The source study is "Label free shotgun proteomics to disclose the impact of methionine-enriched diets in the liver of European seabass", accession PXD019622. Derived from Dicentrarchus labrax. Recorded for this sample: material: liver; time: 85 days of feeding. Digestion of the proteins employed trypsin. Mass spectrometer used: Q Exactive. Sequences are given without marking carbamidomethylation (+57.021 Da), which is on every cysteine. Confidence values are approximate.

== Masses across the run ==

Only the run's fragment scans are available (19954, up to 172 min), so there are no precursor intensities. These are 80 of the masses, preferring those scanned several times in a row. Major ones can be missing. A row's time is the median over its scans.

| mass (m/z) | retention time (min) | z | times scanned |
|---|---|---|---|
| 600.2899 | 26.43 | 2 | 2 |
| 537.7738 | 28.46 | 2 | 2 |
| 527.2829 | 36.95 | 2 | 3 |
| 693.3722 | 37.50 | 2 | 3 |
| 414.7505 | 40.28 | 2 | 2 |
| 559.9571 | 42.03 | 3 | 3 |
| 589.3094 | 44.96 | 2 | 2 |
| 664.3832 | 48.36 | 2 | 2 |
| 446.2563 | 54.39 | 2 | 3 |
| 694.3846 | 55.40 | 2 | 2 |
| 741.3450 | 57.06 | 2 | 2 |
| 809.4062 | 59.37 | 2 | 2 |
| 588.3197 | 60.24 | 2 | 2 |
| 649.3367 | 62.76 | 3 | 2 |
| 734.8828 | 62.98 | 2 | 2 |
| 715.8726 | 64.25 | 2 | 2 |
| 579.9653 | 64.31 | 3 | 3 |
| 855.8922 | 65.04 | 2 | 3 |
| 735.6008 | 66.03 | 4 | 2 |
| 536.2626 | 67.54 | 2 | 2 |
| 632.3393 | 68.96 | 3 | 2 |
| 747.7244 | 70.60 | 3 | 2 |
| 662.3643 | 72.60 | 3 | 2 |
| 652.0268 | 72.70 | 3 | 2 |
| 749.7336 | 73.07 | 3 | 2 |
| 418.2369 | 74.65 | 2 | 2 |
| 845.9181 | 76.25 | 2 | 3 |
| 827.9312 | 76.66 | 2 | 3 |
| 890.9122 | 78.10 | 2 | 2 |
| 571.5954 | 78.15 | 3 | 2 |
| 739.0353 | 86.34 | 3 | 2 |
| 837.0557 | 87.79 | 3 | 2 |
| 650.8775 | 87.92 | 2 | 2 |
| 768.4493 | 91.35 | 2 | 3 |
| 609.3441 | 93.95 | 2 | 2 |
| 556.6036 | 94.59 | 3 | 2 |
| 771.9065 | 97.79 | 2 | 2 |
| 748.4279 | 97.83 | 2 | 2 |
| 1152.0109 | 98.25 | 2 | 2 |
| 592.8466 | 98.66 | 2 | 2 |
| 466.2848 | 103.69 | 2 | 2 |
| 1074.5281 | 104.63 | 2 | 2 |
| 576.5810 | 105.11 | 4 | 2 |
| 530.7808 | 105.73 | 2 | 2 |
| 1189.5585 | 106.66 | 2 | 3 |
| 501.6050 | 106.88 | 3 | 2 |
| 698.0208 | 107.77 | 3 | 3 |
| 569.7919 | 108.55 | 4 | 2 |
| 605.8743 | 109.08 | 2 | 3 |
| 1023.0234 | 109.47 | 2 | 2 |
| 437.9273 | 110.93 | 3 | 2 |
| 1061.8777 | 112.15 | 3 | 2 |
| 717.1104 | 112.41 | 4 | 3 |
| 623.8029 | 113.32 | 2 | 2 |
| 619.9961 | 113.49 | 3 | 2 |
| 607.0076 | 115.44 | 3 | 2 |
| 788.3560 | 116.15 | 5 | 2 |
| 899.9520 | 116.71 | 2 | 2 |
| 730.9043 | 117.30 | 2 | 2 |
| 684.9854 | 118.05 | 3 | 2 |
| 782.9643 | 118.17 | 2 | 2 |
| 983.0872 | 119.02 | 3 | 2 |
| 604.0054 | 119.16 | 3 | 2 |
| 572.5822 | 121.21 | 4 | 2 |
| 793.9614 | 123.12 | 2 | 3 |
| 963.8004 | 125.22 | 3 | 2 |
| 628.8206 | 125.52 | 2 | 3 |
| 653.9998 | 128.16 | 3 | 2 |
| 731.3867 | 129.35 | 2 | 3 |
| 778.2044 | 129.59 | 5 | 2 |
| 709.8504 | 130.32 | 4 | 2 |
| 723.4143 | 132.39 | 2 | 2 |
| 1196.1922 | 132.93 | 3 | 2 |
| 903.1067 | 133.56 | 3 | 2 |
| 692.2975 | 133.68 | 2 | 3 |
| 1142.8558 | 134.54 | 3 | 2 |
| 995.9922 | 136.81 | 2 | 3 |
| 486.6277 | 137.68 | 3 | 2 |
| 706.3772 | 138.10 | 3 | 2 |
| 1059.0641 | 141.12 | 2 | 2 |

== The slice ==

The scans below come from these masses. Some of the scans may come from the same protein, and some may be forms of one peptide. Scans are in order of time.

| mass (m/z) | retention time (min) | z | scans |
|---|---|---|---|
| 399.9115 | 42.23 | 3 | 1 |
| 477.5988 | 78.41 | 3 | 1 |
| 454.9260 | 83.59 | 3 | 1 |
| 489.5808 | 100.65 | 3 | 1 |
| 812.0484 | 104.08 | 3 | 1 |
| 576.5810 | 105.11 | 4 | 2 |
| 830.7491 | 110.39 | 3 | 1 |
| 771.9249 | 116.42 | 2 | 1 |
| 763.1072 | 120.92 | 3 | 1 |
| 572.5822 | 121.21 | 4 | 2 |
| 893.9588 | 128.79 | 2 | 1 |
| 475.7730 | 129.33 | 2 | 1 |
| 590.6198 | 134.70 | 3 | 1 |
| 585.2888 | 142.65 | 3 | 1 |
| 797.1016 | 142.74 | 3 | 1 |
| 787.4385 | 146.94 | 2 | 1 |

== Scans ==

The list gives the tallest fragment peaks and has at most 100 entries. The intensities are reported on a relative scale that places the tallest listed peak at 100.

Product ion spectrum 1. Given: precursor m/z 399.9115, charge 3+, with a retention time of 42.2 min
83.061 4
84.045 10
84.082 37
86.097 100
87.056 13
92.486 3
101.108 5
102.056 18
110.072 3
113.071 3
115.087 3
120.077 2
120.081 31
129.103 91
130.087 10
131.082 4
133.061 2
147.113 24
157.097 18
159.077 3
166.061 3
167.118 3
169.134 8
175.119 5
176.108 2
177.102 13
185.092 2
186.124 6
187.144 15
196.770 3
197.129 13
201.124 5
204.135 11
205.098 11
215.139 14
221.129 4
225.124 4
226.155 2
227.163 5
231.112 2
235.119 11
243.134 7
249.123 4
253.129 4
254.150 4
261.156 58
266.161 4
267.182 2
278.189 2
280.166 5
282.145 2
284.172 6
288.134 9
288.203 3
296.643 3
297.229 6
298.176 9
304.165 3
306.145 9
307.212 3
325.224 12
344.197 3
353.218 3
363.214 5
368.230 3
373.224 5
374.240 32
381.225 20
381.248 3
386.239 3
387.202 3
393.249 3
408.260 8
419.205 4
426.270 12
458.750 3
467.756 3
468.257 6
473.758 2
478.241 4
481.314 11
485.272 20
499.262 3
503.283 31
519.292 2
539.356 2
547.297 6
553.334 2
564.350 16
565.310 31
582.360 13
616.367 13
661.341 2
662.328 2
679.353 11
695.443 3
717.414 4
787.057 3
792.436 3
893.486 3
Likeliest peptide: GVKPVTLELGGK, probability 0.99
From: Aldehyde dehydrogenase 9 family, member A1b (A0A8P4KI66)
Ion assignments:
86.097	Imm-L/I
129.103	a2
261.156	y3
84.082	Imm-K-NH3
374.240	y4
503.283	y5
147.113	y1
485.272	y5-H2O
157.097	b2
102.056	Imm-E
564.350	b6-H2O
187.144	TL-CO internal
215.139	TL internal
197.129	PV internal
582.360	b6
616.367	y6
426.270	KPVT internal
325.224	VKP internal
204.135	y2
481.314	b5
130.087	y1-NH3
84.045	Imm-E-H2O
298.176	PVT internal
169.134	PV-CO internal
243.134	LE internal
186.124	y2-H2O
101.108	Imm-K
280.166	PVT-H2O internal
201.124	VT internal
131.082	y3^2
717.414	y7
225.124	LE-H2O internal
695.443	b7
226.155	KP internal
267.182	b3-H2O

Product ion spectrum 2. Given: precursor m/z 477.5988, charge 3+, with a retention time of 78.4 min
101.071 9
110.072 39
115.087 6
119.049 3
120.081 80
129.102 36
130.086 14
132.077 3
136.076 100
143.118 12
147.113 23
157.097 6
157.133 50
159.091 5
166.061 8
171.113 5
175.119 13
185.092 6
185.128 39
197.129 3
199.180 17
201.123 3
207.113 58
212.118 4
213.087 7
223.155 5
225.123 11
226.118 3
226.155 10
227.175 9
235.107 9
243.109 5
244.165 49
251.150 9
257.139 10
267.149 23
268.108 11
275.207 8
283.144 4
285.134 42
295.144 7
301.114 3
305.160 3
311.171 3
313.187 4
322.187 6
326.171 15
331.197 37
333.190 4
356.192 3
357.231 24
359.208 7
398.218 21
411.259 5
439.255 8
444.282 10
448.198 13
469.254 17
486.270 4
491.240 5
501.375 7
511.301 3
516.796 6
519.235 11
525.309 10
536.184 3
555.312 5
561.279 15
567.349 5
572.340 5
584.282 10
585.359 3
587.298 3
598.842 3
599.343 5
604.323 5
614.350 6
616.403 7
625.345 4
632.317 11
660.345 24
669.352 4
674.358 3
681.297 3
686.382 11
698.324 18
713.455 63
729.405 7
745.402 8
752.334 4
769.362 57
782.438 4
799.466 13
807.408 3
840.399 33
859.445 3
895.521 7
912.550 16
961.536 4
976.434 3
Likeliest peptide: AYFHLLNQISPK, probability 0.99
From: Plastin-3 (A0A8C4IJ89)
Ion assignments:
136.076	Imm-Y
120.081	Imm-F
207.113	a2
244.165	y2
110.072	Imm-H
331.197	y3
129.102	y1-H2O
147.113	y1
398.218	FHL internal
912.550	y8
561.279	YFHL internal
130.086	y1-NH3
448.198	YFH internal
799.466	y7
686.382	y6
519.235	b4
632.317	b5
444.282	y4
226.155	y2-H2O
525.309	y9^2
235.107	b2
101.071	Imm-Q
745.402	b6
895.521	y8-NH3
516.796	y9-NH3^2
157.097	y3-H2O^2
491.240	a4
604.323	a5
555.312	y5-NH3
599.343	y10^2 13C
572.340	y5
782.438	y7-NH3
669.352	y6-NH3
313.187	y3-H2O
356.192	LNQ internal
859.445	b7
598.842	y10^2
511.301	FHLL internal

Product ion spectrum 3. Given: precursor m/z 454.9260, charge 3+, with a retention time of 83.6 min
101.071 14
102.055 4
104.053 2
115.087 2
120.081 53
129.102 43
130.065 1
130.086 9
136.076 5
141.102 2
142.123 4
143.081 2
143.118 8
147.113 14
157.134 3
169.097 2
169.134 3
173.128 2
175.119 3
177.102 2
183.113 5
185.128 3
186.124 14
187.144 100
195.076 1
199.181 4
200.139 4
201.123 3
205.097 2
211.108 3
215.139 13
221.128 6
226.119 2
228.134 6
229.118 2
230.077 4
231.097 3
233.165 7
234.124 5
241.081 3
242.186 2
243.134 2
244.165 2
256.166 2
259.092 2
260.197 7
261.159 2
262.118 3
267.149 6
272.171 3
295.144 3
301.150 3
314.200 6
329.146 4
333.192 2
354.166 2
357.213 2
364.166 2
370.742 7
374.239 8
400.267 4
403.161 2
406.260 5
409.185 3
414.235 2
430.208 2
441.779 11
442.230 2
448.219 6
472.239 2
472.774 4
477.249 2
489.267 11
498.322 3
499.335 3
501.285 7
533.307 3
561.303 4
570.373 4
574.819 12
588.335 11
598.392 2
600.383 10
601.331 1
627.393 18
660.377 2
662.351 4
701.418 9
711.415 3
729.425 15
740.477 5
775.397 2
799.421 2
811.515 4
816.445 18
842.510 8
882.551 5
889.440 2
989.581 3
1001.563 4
Likeliest peptide: TLFGKDLVDNLK, probability 0.99
From: Annexin (anxa5b, A0A8C4I3G3)
Ion assignments:
187.144	a2
120.081	Imm-F
129.102	y1-H2O
816.445	y7
186.124	GK internal
147.113	y1
215.139	b2
574.819	y10^2
489.267	y4
588.335	y5
130.086	y1-NH3
701.418	y6
374.239	y3
260.197	y2
501.285	y9^2
233.165	LF-CO internal
448.219	FGKD internal
228.134	NL internal
329.146	VDN internal
472.774	y8^2
1001.563	y9
230.077	DN internal
662.351	b6
200.139	NL-CO internal
301.150	GKD internal
201.123	DL-CO internal
414.235	GKDL internal
229.118	DL internal
177.102	FG-CO internal
205.097	FG internal
333.192	FGK internal
357.213	y3-NH3
472.239	y4-NH3
442.230	LVDN internal
799.421	y7-NH3
242.186	y2-H2O
261.159	LF internal

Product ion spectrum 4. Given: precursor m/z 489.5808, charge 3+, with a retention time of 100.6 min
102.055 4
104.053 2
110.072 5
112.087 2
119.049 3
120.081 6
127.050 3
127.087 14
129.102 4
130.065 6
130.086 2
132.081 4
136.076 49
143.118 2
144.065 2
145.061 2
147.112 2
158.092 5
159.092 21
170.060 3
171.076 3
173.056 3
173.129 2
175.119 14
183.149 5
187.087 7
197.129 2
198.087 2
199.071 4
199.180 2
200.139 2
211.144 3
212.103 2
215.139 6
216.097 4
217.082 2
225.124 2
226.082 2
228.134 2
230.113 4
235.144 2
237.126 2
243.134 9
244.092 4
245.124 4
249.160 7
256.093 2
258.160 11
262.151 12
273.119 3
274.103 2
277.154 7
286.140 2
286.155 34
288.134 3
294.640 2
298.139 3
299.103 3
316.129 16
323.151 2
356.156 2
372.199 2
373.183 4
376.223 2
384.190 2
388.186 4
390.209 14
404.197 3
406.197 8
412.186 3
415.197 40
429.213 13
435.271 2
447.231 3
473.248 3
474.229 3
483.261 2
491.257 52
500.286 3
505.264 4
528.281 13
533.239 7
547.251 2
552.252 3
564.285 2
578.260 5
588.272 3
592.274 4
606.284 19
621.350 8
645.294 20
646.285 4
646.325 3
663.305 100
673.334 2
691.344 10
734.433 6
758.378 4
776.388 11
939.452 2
Likeliest peptide: VWELYIGDTQSR, probability 0.99
From: Glycine N-methyltransferase (gnmt, A0A8P4JUS2)
Ion assignments:
663.305	y6
491.257	y4
136.076	Imm-Y
415.197	b3
286.155	b2
159.092	Imm-W
645.294	y6-H2O
606.284	y5
316.129	WE internal
175.119	y1
390.209	y3
429.213	WEL internal
528.281	b4
262.151	y2
258.160	a2
776.388	y7
691.344	b5
243.134	EL internal
406.197	ELY internal
249.160	LY-CO internal
277.154	LY internal
215.139	EL-CO internal
158.092	y1-NH3
373.183	y3-NH3
758.378	y7-H2O
230.113	TQ internal
102.055	Imm-E
245.124	y2-NH3
199.071	DT-H2O internal
388.186	ELY-H2O internal
592.274	WELY internal
216.097	QS internal
473.248	y4-H2O
173.056	GD internal
474.229	y4-NH3
500.286	a4
588.272	y5-H2O
288.134	WE-CO internal
673.334	b5-H2O
217.082	DT internal
939.452	y8
237.126	y4-H2O^2
286.140	IGD internal
323.151	y6-H2O^2
256.093	GDT-H2O internal
225.124	EL-H2O internal
112.087	Imm-R-NH3
212.103	TQ-H2O internal
274.103	GDT internal
372.199	y3-H2O
198.087	QS-H2O internal
145.061	GD-CO internal
294.640	y5-H2O^2

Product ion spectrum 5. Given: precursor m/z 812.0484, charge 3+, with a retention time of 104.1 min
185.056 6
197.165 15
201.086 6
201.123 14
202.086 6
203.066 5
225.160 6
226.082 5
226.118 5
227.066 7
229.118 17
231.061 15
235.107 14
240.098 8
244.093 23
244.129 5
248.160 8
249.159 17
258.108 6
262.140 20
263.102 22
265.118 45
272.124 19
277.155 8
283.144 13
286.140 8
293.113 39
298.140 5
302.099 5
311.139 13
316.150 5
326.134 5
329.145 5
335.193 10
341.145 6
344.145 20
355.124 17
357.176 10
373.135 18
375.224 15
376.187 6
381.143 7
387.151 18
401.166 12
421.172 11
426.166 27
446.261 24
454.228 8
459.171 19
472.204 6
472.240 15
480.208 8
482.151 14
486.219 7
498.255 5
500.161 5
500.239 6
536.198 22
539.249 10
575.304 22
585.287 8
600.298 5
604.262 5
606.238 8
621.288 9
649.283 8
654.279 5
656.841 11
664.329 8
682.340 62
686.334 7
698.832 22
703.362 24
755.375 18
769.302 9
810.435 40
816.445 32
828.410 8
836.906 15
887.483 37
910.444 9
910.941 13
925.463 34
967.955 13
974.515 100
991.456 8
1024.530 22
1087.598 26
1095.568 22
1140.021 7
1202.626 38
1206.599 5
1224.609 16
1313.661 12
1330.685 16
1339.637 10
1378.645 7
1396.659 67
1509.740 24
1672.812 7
Likeliest peptide: GVDDLDFYIGDEAVDKPSYSTK, probability 0.99
From: Actin-related protein 3 (LOC127366200, A0A8C4HAY6)
Ion assignments:
1396.659	y13
682.340	y6
810.435	y7
925.463	y8
426.166	DFY internal
1509.740	y14
1024.530	y9
698.832	y13^2
1095.568	y10
344.145	DDL internal
459.171	DDLD internal
272.124	b3
387.151	b4
373.135	GDEA internal
755.375	y14^2
1224.609	y11
836.906	y15^2
472.240	a5
967.955	y17^2
910.941	y16^2 13C
1339.637	y12
335.193	y3
539.249	LDFY internal
910.444	y16^2
248.160	y2
286.140	IGD internal
454.228	y8-H2O^2
664.329	y6-H2O
585.287	y5
1672.812	y15
1378.645	y13-H2O
376.187	LDF internal
500.239	b5
302.099	GDE internal
244.129	a3
498.255	y4
1206.599	y11-H2O

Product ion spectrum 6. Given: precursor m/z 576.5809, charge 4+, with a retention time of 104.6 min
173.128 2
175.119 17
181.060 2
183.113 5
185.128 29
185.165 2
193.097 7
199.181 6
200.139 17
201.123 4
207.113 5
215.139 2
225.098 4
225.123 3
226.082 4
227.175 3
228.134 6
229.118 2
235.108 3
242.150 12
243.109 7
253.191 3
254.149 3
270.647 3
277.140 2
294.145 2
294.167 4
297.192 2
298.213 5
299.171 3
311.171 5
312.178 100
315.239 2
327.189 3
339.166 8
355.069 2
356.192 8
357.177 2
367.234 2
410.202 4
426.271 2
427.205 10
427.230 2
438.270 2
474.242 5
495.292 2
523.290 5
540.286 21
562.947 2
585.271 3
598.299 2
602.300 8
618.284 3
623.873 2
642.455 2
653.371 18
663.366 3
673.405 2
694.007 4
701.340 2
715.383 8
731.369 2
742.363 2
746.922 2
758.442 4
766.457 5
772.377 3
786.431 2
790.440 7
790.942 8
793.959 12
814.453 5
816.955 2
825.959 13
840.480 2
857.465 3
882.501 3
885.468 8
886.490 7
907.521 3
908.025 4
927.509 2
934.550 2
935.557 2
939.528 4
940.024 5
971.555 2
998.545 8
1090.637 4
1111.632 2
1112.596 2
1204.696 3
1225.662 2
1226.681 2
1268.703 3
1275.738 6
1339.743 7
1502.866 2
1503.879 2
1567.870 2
Likeliest peptide: LALQNIASM(ox)VRPGGILIIDHR, probability 0.99
From: Glycine N-methyltransferase (gnmt, A0A8P4JUS2)
Ion assignments:
312.178	y2
185.128	b2
540.286	y4
653.371	y5
175.119	y1
200.139	NI-CO internal
242.150	LQ internal
427.205	y3
356.192	LQN internal
790.942	y14^2 13C
790.440	y14^2
243.109	QN internal
228.134	NI internal
199.181	IL-CO internal
766.457	y6
298.213	b3
940.024	y17^2 13C
523.290	b5-NH3
1090.637	y10
201.123	ID-CO internal
908.025	y17-CH4SO^2 13C
294.167	y2-H2O
939.528	y17^2
758.442	y14-CH4SO^2
227.175	IL internal
907.521	y17-CH4SO^2
270.647	y4^2
299.171	NIA internal
327.189	y5^2
746.922	y13^2
229.118	ID internal
673.405	y12^2
427.230	ALQN internal
426.271	b4
438.270	PGGIL internal
623.873	y11^2

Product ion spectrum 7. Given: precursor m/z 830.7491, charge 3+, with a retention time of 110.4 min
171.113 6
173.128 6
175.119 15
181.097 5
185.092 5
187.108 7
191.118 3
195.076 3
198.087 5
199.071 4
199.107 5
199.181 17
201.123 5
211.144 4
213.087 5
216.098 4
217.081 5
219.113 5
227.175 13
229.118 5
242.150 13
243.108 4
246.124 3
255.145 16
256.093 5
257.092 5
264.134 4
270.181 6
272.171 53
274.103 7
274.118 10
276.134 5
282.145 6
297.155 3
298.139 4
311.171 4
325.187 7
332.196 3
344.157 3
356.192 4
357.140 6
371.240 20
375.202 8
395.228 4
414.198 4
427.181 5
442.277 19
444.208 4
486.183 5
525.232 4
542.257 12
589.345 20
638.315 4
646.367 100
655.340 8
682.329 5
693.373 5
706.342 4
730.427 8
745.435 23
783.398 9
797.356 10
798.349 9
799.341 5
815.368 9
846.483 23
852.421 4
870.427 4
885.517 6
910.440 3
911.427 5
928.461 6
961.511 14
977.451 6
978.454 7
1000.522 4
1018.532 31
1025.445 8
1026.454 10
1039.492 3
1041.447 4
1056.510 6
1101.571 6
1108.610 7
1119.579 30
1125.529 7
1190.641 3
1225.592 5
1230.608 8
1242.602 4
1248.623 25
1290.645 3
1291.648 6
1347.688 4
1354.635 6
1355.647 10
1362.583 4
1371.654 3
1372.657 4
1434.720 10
Likeliest peptide: WSPTTNQIQSVETGDTVGFAVPR, probability 0.99
From: Regucalcin (rgn, A0A8P4GAU6)
Ion assignments:
646.367	y6
272.171	y2
1018.532	y10
1119.579	y11
1248.623	y12
745.435	y7
846.483	y8
589.345	y5
371.240	y3
442.277	y4
255.145	y2-NH3
175.119	y1
961.511	y9
242.150	QI internal
542.257	PTTNQ internal
274.118	b2
1434.720	y14
797.356	b7-H2O
815.368	b7
655.340	PTTNQI internal
375.202	VGFA internal
1230.608	y12-H2O
274.103	TGD internal
1125.529	b10-H2O
187.108	SV internal
1056.510	b9
173.128	TV-CO internal
171.113	AV internal
1354.635	b12-NH3
1101.571	y11-H2O
911.427	b8-NH3
201.123	TV internal
276.134	GFA internal
229.118	VE internal
198.087	TN-H2O internal
1225.592	b11-NH3
181.097	PT-H2O internal
199.107	PT internal
217.081	DT internal
219.113	FA internal
185.092	SP internal
256.093	TGD-H2O internal
1242.602	b11
1347.688	y13
1000.522	y10-H2O
414.198	PTTN internal
444.208	QSVE internal
199.071	DT-H2O internal
356.192	NQI internal
1372.657	b12 13C
216.098	TN internal
243.108	NQ internal
246.124	a2
1371.654	b12
344.157	TNQ internal
191.118	FA-CO internal
910.440	b8-H2O
1039.492	b9-NH3

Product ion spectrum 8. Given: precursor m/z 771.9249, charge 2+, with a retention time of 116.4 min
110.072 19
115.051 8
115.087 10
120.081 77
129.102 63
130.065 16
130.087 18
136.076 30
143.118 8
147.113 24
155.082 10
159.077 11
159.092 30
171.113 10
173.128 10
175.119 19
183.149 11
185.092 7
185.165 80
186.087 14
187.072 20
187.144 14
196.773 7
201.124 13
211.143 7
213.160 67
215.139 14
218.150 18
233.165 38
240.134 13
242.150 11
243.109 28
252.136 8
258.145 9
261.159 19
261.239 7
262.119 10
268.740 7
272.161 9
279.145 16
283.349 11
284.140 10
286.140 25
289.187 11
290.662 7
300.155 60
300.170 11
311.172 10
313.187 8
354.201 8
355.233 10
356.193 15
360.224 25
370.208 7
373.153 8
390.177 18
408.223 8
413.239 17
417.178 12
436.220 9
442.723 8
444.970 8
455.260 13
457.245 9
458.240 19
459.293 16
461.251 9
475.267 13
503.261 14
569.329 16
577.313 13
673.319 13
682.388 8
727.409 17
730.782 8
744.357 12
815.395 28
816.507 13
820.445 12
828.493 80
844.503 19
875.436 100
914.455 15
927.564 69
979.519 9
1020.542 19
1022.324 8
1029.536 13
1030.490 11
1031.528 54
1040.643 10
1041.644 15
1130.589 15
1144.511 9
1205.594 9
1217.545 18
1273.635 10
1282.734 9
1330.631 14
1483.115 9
Likeliest peptide: no reliable match

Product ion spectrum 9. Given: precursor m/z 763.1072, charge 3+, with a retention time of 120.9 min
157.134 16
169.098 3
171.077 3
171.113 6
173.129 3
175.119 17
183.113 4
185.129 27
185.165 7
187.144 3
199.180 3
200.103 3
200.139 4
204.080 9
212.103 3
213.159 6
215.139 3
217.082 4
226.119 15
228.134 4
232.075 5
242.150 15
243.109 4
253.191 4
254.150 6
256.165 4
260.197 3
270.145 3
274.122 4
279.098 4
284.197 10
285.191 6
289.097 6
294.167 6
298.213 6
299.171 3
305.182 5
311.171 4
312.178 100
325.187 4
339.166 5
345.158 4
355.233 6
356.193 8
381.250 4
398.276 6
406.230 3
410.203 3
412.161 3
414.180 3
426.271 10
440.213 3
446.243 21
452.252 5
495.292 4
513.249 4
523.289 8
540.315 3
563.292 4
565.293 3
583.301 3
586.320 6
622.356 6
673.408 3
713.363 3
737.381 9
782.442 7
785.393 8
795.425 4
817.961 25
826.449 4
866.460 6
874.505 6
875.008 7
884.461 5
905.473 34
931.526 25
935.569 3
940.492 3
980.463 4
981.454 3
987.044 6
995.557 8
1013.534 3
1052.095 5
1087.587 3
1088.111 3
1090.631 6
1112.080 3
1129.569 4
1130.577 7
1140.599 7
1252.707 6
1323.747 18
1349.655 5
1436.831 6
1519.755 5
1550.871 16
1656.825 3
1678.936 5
Compared with scan 6, this peptide measures about 15.99 Da lighter. Shared peaks include that scan's b2, b3, b4, y1, y2, y10 and y12^2. Shifted by that mass, divided by the ion's charge: that scan's y14^2 to 782.442, y17^2 to 931.526.
Likeliest peptide: LALQNIASMVRPGGILIIDHR, probability 0.99
From: Glycine N-methyltransferase (gnmt, A0A8P4JUS2)
Ion assignments:
312.178	y2
185.129	b2
931.526	y17^2
175.119	y1
157.134	a2
284.197	GIL internal
426.271	b4
356.193	LQN internal
995.557	y18^2
523.289	b5-NH3
782.442	y14^2
294.167	y2-H2O
987.044	y18-NH3^2
398.276	a4
298.213	b3
1090.631	y10
1052.095	y19^2
228.134	GGI internal
325.187	PGGI internal
212.103	PGG internal
540.315	b5
673.408	y12^2
299.171	NIA internal

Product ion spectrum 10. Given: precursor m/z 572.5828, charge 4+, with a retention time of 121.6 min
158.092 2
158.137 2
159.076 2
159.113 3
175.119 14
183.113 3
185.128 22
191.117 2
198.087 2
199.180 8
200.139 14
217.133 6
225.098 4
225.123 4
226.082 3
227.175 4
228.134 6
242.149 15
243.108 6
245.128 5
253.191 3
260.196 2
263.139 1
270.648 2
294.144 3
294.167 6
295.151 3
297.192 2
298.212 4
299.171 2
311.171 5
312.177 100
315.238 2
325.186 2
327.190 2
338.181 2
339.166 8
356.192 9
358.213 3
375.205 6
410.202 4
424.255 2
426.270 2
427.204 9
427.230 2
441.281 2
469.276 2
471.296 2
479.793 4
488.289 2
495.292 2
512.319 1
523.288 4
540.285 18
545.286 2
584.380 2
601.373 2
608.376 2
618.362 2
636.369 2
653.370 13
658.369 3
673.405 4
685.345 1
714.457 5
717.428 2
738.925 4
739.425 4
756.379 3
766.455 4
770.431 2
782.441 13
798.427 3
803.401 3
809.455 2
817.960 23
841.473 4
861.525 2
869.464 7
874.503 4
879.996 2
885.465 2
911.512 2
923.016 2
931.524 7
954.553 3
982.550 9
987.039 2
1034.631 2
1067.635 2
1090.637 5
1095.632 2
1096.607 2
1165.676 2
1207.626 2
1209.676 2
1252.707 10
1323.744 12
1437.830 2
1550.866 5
The same neutral mass as scan 9, at another charge. The peaks in common include that scan's b3, b4, y1, y2, y10, y12^2, y14^2 and y17^2.
Likeliest peptide: LALQNIASMVRPGGILIIDHR, probability 0.99
From: Glycine N-methyltransferase (gnmt, A0A8P4JUS2)
Ion assignments:
312.177	y2
185.128	b2
540.285	y4
242.149	LQ internal
200.139	NI-CO internal
175.119	y1
653.370	y5
782.441	y14^2
356.192	LQN internal
427.204	y3
199.180	IL-CO internal
931.524	y17^2
294.167	y2-H2O
228.134	NI internal
243.108	QN internal
1090.637	y10
739.425	y13^2 13C
523.288	b5-NH3
738.925	y13^2
227.175	IL internal
298.212	b3
766.455	y6
673.405	y12^2
295.151	y2-NH3
861.525	y7-H2O
299.171	NIA internal
270.648	y4^2
426.270	b4
636.369	b6-NH3
987.039	y18-NH3^2
427.230	ALQN internal
809.455	b16-NH3^2
325.186	PGGI internal
159.076	AS internal
327.190	y5^2
158.092	y1-NH3
923.016	y17-NH3^2
469.276	LQNI internal
488.289	y9-H2O^2

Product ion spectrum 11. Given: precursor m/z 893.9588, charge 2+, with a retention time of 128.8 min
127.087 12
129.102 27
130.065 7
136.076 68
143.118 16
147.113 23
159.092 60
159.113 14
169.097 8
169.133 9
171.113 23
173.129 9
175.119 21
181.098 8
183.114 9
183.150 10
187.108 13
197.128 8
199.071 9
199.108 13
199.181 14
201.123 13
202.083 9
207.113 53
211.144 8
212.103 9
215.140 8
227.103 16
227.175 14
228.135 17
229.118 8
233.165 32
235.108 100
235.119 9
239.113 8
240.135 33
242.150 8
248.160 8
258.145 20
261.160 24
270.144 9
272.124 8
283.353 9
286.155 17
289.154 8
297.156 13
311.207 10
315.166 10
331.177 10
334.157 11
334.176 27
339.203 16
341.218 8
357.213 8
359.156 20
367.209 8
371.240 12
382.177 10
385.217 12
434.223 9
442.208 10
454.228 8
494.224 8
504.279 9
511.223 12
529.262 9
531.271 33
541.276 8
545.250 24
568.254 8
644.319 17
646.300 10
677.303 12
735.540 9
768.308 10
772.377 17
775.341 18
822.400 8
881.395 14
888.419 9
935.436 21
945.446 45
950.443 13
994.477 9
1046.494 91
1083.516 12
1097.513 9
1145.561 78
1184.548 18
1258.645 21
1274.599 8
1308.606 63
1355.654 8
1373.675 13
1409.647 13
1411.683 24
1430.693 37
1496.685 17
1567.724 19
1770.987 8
Likeliest peptide: GLSVGDIVTGLEDCPVR, probability 0.90
From: Membrane-bound transcription factor site-2 protease (MBTPS2, E6ZJE6)
Ion assignments:
1046.494	y9
1145.561	y10
945.446	y8
1430.693	y13
240.135	b3-H2O
531.271	y4
171.113	b2
1258.645	y11
175.119	y1
359.156	SVGD internal
258.145	b3
775.341	y6
143.118	a2
339.203	b4-H2O
1373.675	y12
371.240	y3
646.300	y5
888.419	y7
529.262	b6
272.124	VGD internal
1355.654	y12-H2O
357.213	b4

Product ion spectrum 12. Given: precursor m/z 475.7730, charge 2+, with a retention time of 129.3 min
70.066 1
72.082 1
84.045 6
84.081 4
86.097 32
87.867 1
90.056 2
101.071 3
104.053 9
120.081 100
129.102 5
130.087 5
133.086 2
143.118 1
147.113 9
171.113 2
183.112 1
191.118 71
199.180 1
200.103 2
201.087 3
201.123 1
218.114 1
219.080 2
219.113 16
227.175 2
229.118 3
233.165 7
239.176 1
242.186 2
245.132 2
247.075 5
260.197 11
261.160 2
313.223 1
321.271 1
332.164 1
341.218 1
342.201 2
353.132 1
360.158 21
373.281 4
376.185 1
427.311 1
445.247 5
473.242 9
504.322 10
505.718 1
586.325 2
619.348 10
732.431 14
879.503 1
Likeliest peptide: AFLDMLLK, probability 0.98
From: Cytochrome P450 4V2 (LOC127354052, A0A8C4INV9)
Ion assignments:
120.081	Imm-F
191.118	a2
86.097	Imm-L/I
360.158	LDM internal
219.113	b2
732.431	y6
260.197	y2
619.348	y5
504.322	y4
473.242	LDML internal
104.053	Imm-M
147.113	y1
233.165	FL-CO internal
247.075	DM internal
130.087	y1-NH3
129.102	y1-H2O
373.281	y3
84.081	Imm-K-NH3
229.118	LD internal
245.132	ML internal
227.175	LL internal
219.080	DM-CO internal
261.160	FL internal
242.186	y2-H2O
376.185	FLD internal
201.123	LD-CO internal
199.180	LL-CO internal
879.503	y7

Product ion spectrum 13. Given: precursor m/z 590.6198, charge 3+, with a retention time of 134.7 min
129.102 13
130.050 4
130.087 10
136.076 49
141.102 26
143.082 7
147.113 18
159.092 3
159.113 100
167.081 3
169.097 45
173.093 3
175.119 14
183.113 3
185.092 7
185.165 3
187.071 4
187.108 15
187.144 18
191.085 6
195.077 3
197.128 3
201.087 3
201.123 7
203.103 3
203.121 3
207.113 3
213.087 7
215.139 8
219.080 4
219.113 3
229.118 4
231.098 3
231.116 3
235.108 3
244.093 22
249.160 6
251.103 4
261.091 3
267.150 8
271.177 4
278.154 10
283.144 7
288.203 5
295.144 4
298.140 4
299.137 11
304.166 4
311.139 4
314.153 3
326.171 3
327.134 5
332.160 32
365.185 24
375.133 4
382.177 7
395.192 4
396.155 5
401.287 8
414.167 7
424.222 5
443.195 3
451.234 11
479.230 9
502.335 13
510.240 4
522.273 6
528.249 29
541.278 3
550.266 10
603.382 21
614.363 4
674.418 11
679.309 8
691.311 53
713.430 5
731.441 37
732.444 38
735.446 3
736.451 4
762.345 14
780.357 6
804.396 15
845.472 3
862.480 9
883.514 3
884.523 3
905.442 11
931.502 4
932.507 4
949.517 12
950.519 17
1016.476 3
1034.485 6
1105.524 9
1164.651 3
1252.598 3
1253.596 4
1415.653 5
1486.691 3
Likeliest peptide: SVPAYFAETLYYAM(ox)K, probability 0.99
From: Annexin (anxa5b, A0A8C4I3G3)
Ion assignments:
159.113	a2
691.311	y5
136.076	Imm-Y
169.097	b2-H2O
332.160	PAY internal
528.249	y4
365.185	y3
147.113	y1
804.396	y6
187.108	b2
129.102	y1-H2O
905.442	y7
130.087	y1-NH3
550.266	PAYFA internal
479.230	PAYF internal
1105.524	y9
679.309	PAYFAE internal
382.177	AYF internal
1034.485	y8
1415.653	y11
1253.596	y10 13C
510.240	y4-H2O
1016.476	y8-H2O
1252.598	y10
1486.691	y12

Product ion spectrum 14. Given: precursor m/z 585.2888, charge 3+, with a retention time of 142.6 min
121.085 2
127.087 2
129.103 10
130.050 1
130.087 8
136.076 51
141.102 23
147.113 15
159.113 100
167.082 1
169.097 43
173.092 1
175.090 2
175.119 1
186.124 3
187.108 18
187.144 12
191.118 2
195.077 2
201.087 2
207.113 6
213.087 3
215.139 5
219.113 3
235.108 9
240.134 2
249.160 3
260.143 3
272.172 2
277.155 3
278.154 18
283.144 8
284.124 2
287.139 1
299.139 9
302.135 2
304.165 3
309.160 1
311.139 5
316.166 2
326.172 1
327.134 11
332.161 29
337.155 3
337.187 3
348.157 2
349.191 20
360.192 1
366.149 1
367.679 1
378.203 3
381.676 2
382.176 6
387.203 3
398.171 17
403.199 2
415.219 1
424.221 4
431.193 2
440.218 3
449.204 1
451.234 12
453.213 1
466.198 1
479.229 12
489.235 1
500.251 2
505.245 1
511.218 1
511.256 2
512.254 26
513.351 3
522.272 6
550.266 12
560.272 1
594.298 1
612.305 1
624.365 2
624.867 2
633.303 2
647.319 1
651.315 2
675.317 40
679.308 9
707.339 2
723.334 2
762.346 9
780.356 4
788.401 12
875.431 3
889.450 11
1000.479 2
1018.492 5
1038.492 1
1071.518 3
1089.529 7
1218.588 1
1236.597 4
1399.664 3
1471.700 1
Relative to scan 13, this peptide measures about 15.99 Da lighter. Shared peaks include that scan's b2 and y1. Shifted by that mass: that scan's y3 to 349.191, y4 to 512.254, y5 to 675.317, y6 to 788.401, y7 to 889.450.
Likeliest peptide: SVPAYFAETLYYAMK, probability 0.99
From: Annexin (anxa5b, A0A8C4I3G3)
Ion assignments:
159.113	a2
136.076	Imm-Y
169.097	b2-H2O
675.317	y5
332.161	y3-NH3
512.254	y4
349.191	y3
187.108	b2
278.154	y2
398.171	YYA internal
147.113	y1
479.229	PAYF internal
550.266	PAYFA internal
788.401	y6
187.144	TL-CO internal
889.450	y7
327.134	YY internal
129.103	y1-H2O
299.139	YY-CO internal
235.108	AY internal
679.308	PAYFAE internal
283.144	YF-CO internal
130.087	y1-NH3
1089.529	y9
382.176	AYF internal
207.113	AY-CO internal
1018.492	y8
311.139	YF internal
215.139	TL internal
1236.597	y10
249.160	LY-CO internal
277.155	LY internal
260.143	y2-H2O
440.218	LYY internal
219.113	FA internal
378.203	TLY internal
1399.664	y11
1071.518	y9-H2O
337.187	b4-H2O
302.135	AET internal
1000.479	y8-H2O
284.124	AET-H2O internal
201.087	AE internal
500.251	b5-H2O
348.157	FAE internal
511.256	LYYA internal
191.118	FA-CO internal
173.092	AE-CO internal
1218.588	y10-H2O
415.219	AETL internal
366.149	YAM internal
453.213	AYFA internal
511.218	YFAE internal
647.319	b6-H2O
360.192	TLY-H2O internal
449.204	FAET internal

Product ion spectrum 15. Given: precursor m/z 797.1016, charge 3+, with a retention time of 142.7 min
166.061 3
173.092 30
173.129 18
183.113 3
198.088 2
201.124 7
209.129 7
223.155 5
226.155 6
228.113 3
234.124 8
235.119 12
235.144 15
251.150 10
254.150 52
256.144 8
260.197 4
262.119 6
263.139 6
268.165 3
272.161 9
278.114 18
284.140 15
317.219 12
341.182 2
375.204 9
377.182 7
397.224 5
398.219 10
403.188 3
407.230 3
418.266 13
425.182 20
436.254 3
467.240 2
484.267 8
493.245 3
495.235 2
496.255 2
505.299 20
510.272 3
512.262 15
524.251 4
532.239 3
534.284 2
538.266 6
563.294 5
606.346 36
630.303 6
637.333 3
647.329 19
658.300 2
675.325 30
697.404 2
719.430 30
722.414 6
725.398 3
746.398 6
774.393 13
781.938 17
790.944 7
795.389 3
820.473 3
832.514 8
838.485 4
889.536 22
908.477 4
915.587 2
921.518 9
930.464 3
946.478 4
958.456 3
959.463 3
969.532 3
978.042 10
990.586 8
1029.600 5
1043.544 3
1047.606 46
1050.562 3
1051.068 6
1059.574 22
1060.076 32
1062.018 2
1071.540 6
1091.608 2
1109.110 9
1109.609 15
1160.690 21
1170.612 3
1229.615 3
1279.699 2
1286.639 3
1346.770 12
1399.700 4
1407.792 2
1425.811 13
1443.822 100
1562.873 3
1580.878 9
Likeliest peptide: ATVYNFLHPWLGTGLLTSTGLK, probability 0.99
From: Cytochrome P450 4V2 (LOC127354052, A0A8C4INV9)
Ion assignments:
1443.822	y14
254.150	b3-H2O
1047.606	y11
606.346	y6
1060.076	y19^2 13C
173.092	b2
719.430	y7
1059.574	y19^2
889.536	y9
1160.690	y12
425.182	YNF internal
505.299	y5
278.114	YN internal
781.938	y15-H2O^2
512.262	NFLH internal
1109.609	y20^2 13C
235.144	VY-CO internal
284.140	PW internal
1425.811	y14-H2O
418.266	y4
1346.770	y13
317.219	y3
235.119	HP internal
398.219	FLH internal
251.150	LH internal
978.042	y18^2
1580.878	y15
1109.110	y20^2
375.204	NFL internal
272.161	b3
990.586	y10
234.124	NF-CO internal
832.514	y8
256.144	PW-CO internal
790.944	y15^2
377.182	VYN internal
201.124	y4-NH3^2
262.119	NF internal
1051.068	y19-NH3^2
538.266	YNFL internal
722.414	y14^2
263.139	VY internal
1029.600	y11-H2O
397.224	PWL internal
223.155	LH-CO internal
946.478	b8
260.197	y2
524.251	VYNF internal
838.485	y16-H2O^2
1229.615	b10
1562.873	y15-H2O
1050.562	y19-H2O^2
969.532	y18-NH3^2
532.239	b5-NH3
534.284	LHPW internal

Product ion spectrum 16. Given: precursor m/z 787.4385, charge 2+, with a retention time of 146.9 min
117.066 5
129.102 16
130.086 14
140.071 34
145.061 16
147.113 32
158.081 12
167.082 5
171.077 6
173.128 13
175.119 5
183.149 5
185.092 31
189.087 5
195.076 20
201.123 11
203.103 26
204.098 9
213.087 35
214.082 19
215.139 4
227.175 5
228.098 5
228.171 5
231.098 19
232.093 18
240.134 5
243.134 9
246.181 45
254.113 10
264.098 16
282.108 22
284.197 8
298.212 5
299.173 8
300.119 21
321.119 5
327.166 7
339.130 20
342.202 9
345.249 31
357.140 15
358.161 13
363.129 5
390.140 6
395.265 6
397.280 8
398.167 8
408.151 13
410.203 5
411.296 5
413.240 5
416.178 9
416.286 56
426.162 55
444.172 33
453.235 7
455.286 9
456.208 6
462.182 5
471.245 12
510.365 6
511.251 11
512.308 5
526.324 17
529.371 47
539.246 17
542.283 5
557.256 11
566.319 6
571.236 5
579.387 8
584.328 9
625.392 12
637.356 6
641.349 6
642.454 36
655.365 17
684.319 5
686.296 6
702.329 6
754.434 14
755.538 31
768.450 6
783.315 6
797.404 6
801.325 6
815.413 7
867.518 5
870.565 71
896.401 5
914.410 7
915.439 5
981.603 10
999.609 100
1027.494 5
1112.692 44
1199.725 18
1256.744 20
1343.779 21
Likeliest peptide: ETSGSLEDLLLAVVK, probability 0.99
From: Annexin (anxa5b, A0A8C4I3G3)
Ion assignments:
999.609	y9
870.565	y8
416.286	y4
529.371	y5
246.181	y2
1112.692	y10
642.454	y6
213.087	b2-H2O
444.172	b5-H2O
147.113	y1
755.538	y7
345.249	y3
203.103	a2
1343.779	y13
300.119	b3-H2O
1256.744	y12
214.082	SGS-H2O internal
231.098	b2
232.093	SGS internal
1199.725	y11
145.061	SG internal
129.102	y1-H2O
357.140	b4-H2O
130.086	y1-NH3
358.161	LED internal
173.128	SL-CO internal
471.245	LEDL internal
557.256	b6-H2O
201.123	SL internal
981.603	y9-H2O
243.134	LE internal
342.202	DLL internal
455.286	DLLL internal
284.197	LAV internal
397.280	LLAV internal
914.410	b9-H2O
801.325	b8-H2O
171.077	TS-H2O internal
686.296	b7-H2O
227.175	LL internal
298.212	LLA internal
117.066	SG-CO internal
462.182	b5
189.087	TS internal
228.171	y2-H2O
1027.494	b10-H2O
411.296	LLLA internal
215.139	LE-CO internal

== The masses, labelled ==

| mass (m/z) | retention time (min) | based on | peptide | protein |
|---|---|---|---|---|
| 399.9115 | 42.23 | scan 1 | GVKPVTLELGGK | Aldehyde dehydrogenase 9 family, member A1b (A0A8P4KI66) |
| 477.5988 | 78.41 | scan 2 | AYFHLLNQISPK | Plastin-3 (A0A8C4IJ89) |
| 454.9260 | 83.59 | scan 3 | TLFGKDLVDNLK | anxa5b |
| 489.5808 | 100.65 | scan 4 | VWELYIGDTQSR | gnmt |
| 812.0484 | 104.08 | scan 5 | GVDDLDFYIGDEAVDKPSYSTK | Actin-related protein 3 (A0A8C4HAY6) |
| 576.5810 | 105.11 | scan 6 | LALQNIASM(ox)VRPGGILIIDHR | gnmt |
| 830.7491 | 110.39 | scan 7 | WSPTTNQIQSVETGDTVGFAVPR | rgn |
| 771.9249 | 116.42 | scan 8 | unassigned | - |
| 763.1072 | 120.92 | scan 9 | LALQNIASMVRPGGILIIDHR | gnmt |
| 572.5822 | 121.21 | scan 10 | LALQNIASMVRPGGILIIDHR | gnmt |
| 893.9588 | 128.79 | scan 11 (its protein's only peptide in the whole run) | GLSVGDIVTGLEDCPVR | MBTPS2 (rests on one peptide) |
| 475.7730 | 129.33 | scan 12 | AFLDMLLK | Cytochrome P450 4V2 (A0A8C4INV9) |
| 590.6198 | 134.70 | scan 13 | SVPAYFAETLYYAM(ox)K | anxa5b |
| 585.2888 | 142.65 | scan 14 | SVPAYFAETLYYAMK | anxa5b |
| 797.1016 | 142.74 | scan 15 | ATVYNFLHPWLGTGLLTSTGLK | Cytochrome P450 4V2 (A0A8C4INV9) |
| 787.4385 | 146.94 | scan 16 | ETSGSLEDLLLAVVK | anxa5b |

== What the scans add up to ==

- Scans 3, 13, 14 and 16: 3 peptides of Annexin (anxa5b, A0A8C4I3G3). These scans cover residues 57-68, 224-238 and 242-256 of its 317 residues.
- Scans 4, 6, 9 and 10: 2 peptides of Glycine N-methyltransferase (gnmt, A0A8P4JUS2). These scans cover residues 39-50 and 166-186 of its 303 residues.
- Scans 12 and 15: 2 peptides of Cytochrome P450 4V2 (LOC127354052, A0A8C4INV9). These scans cover residues 120-141 and 293-300 of its 522 residues.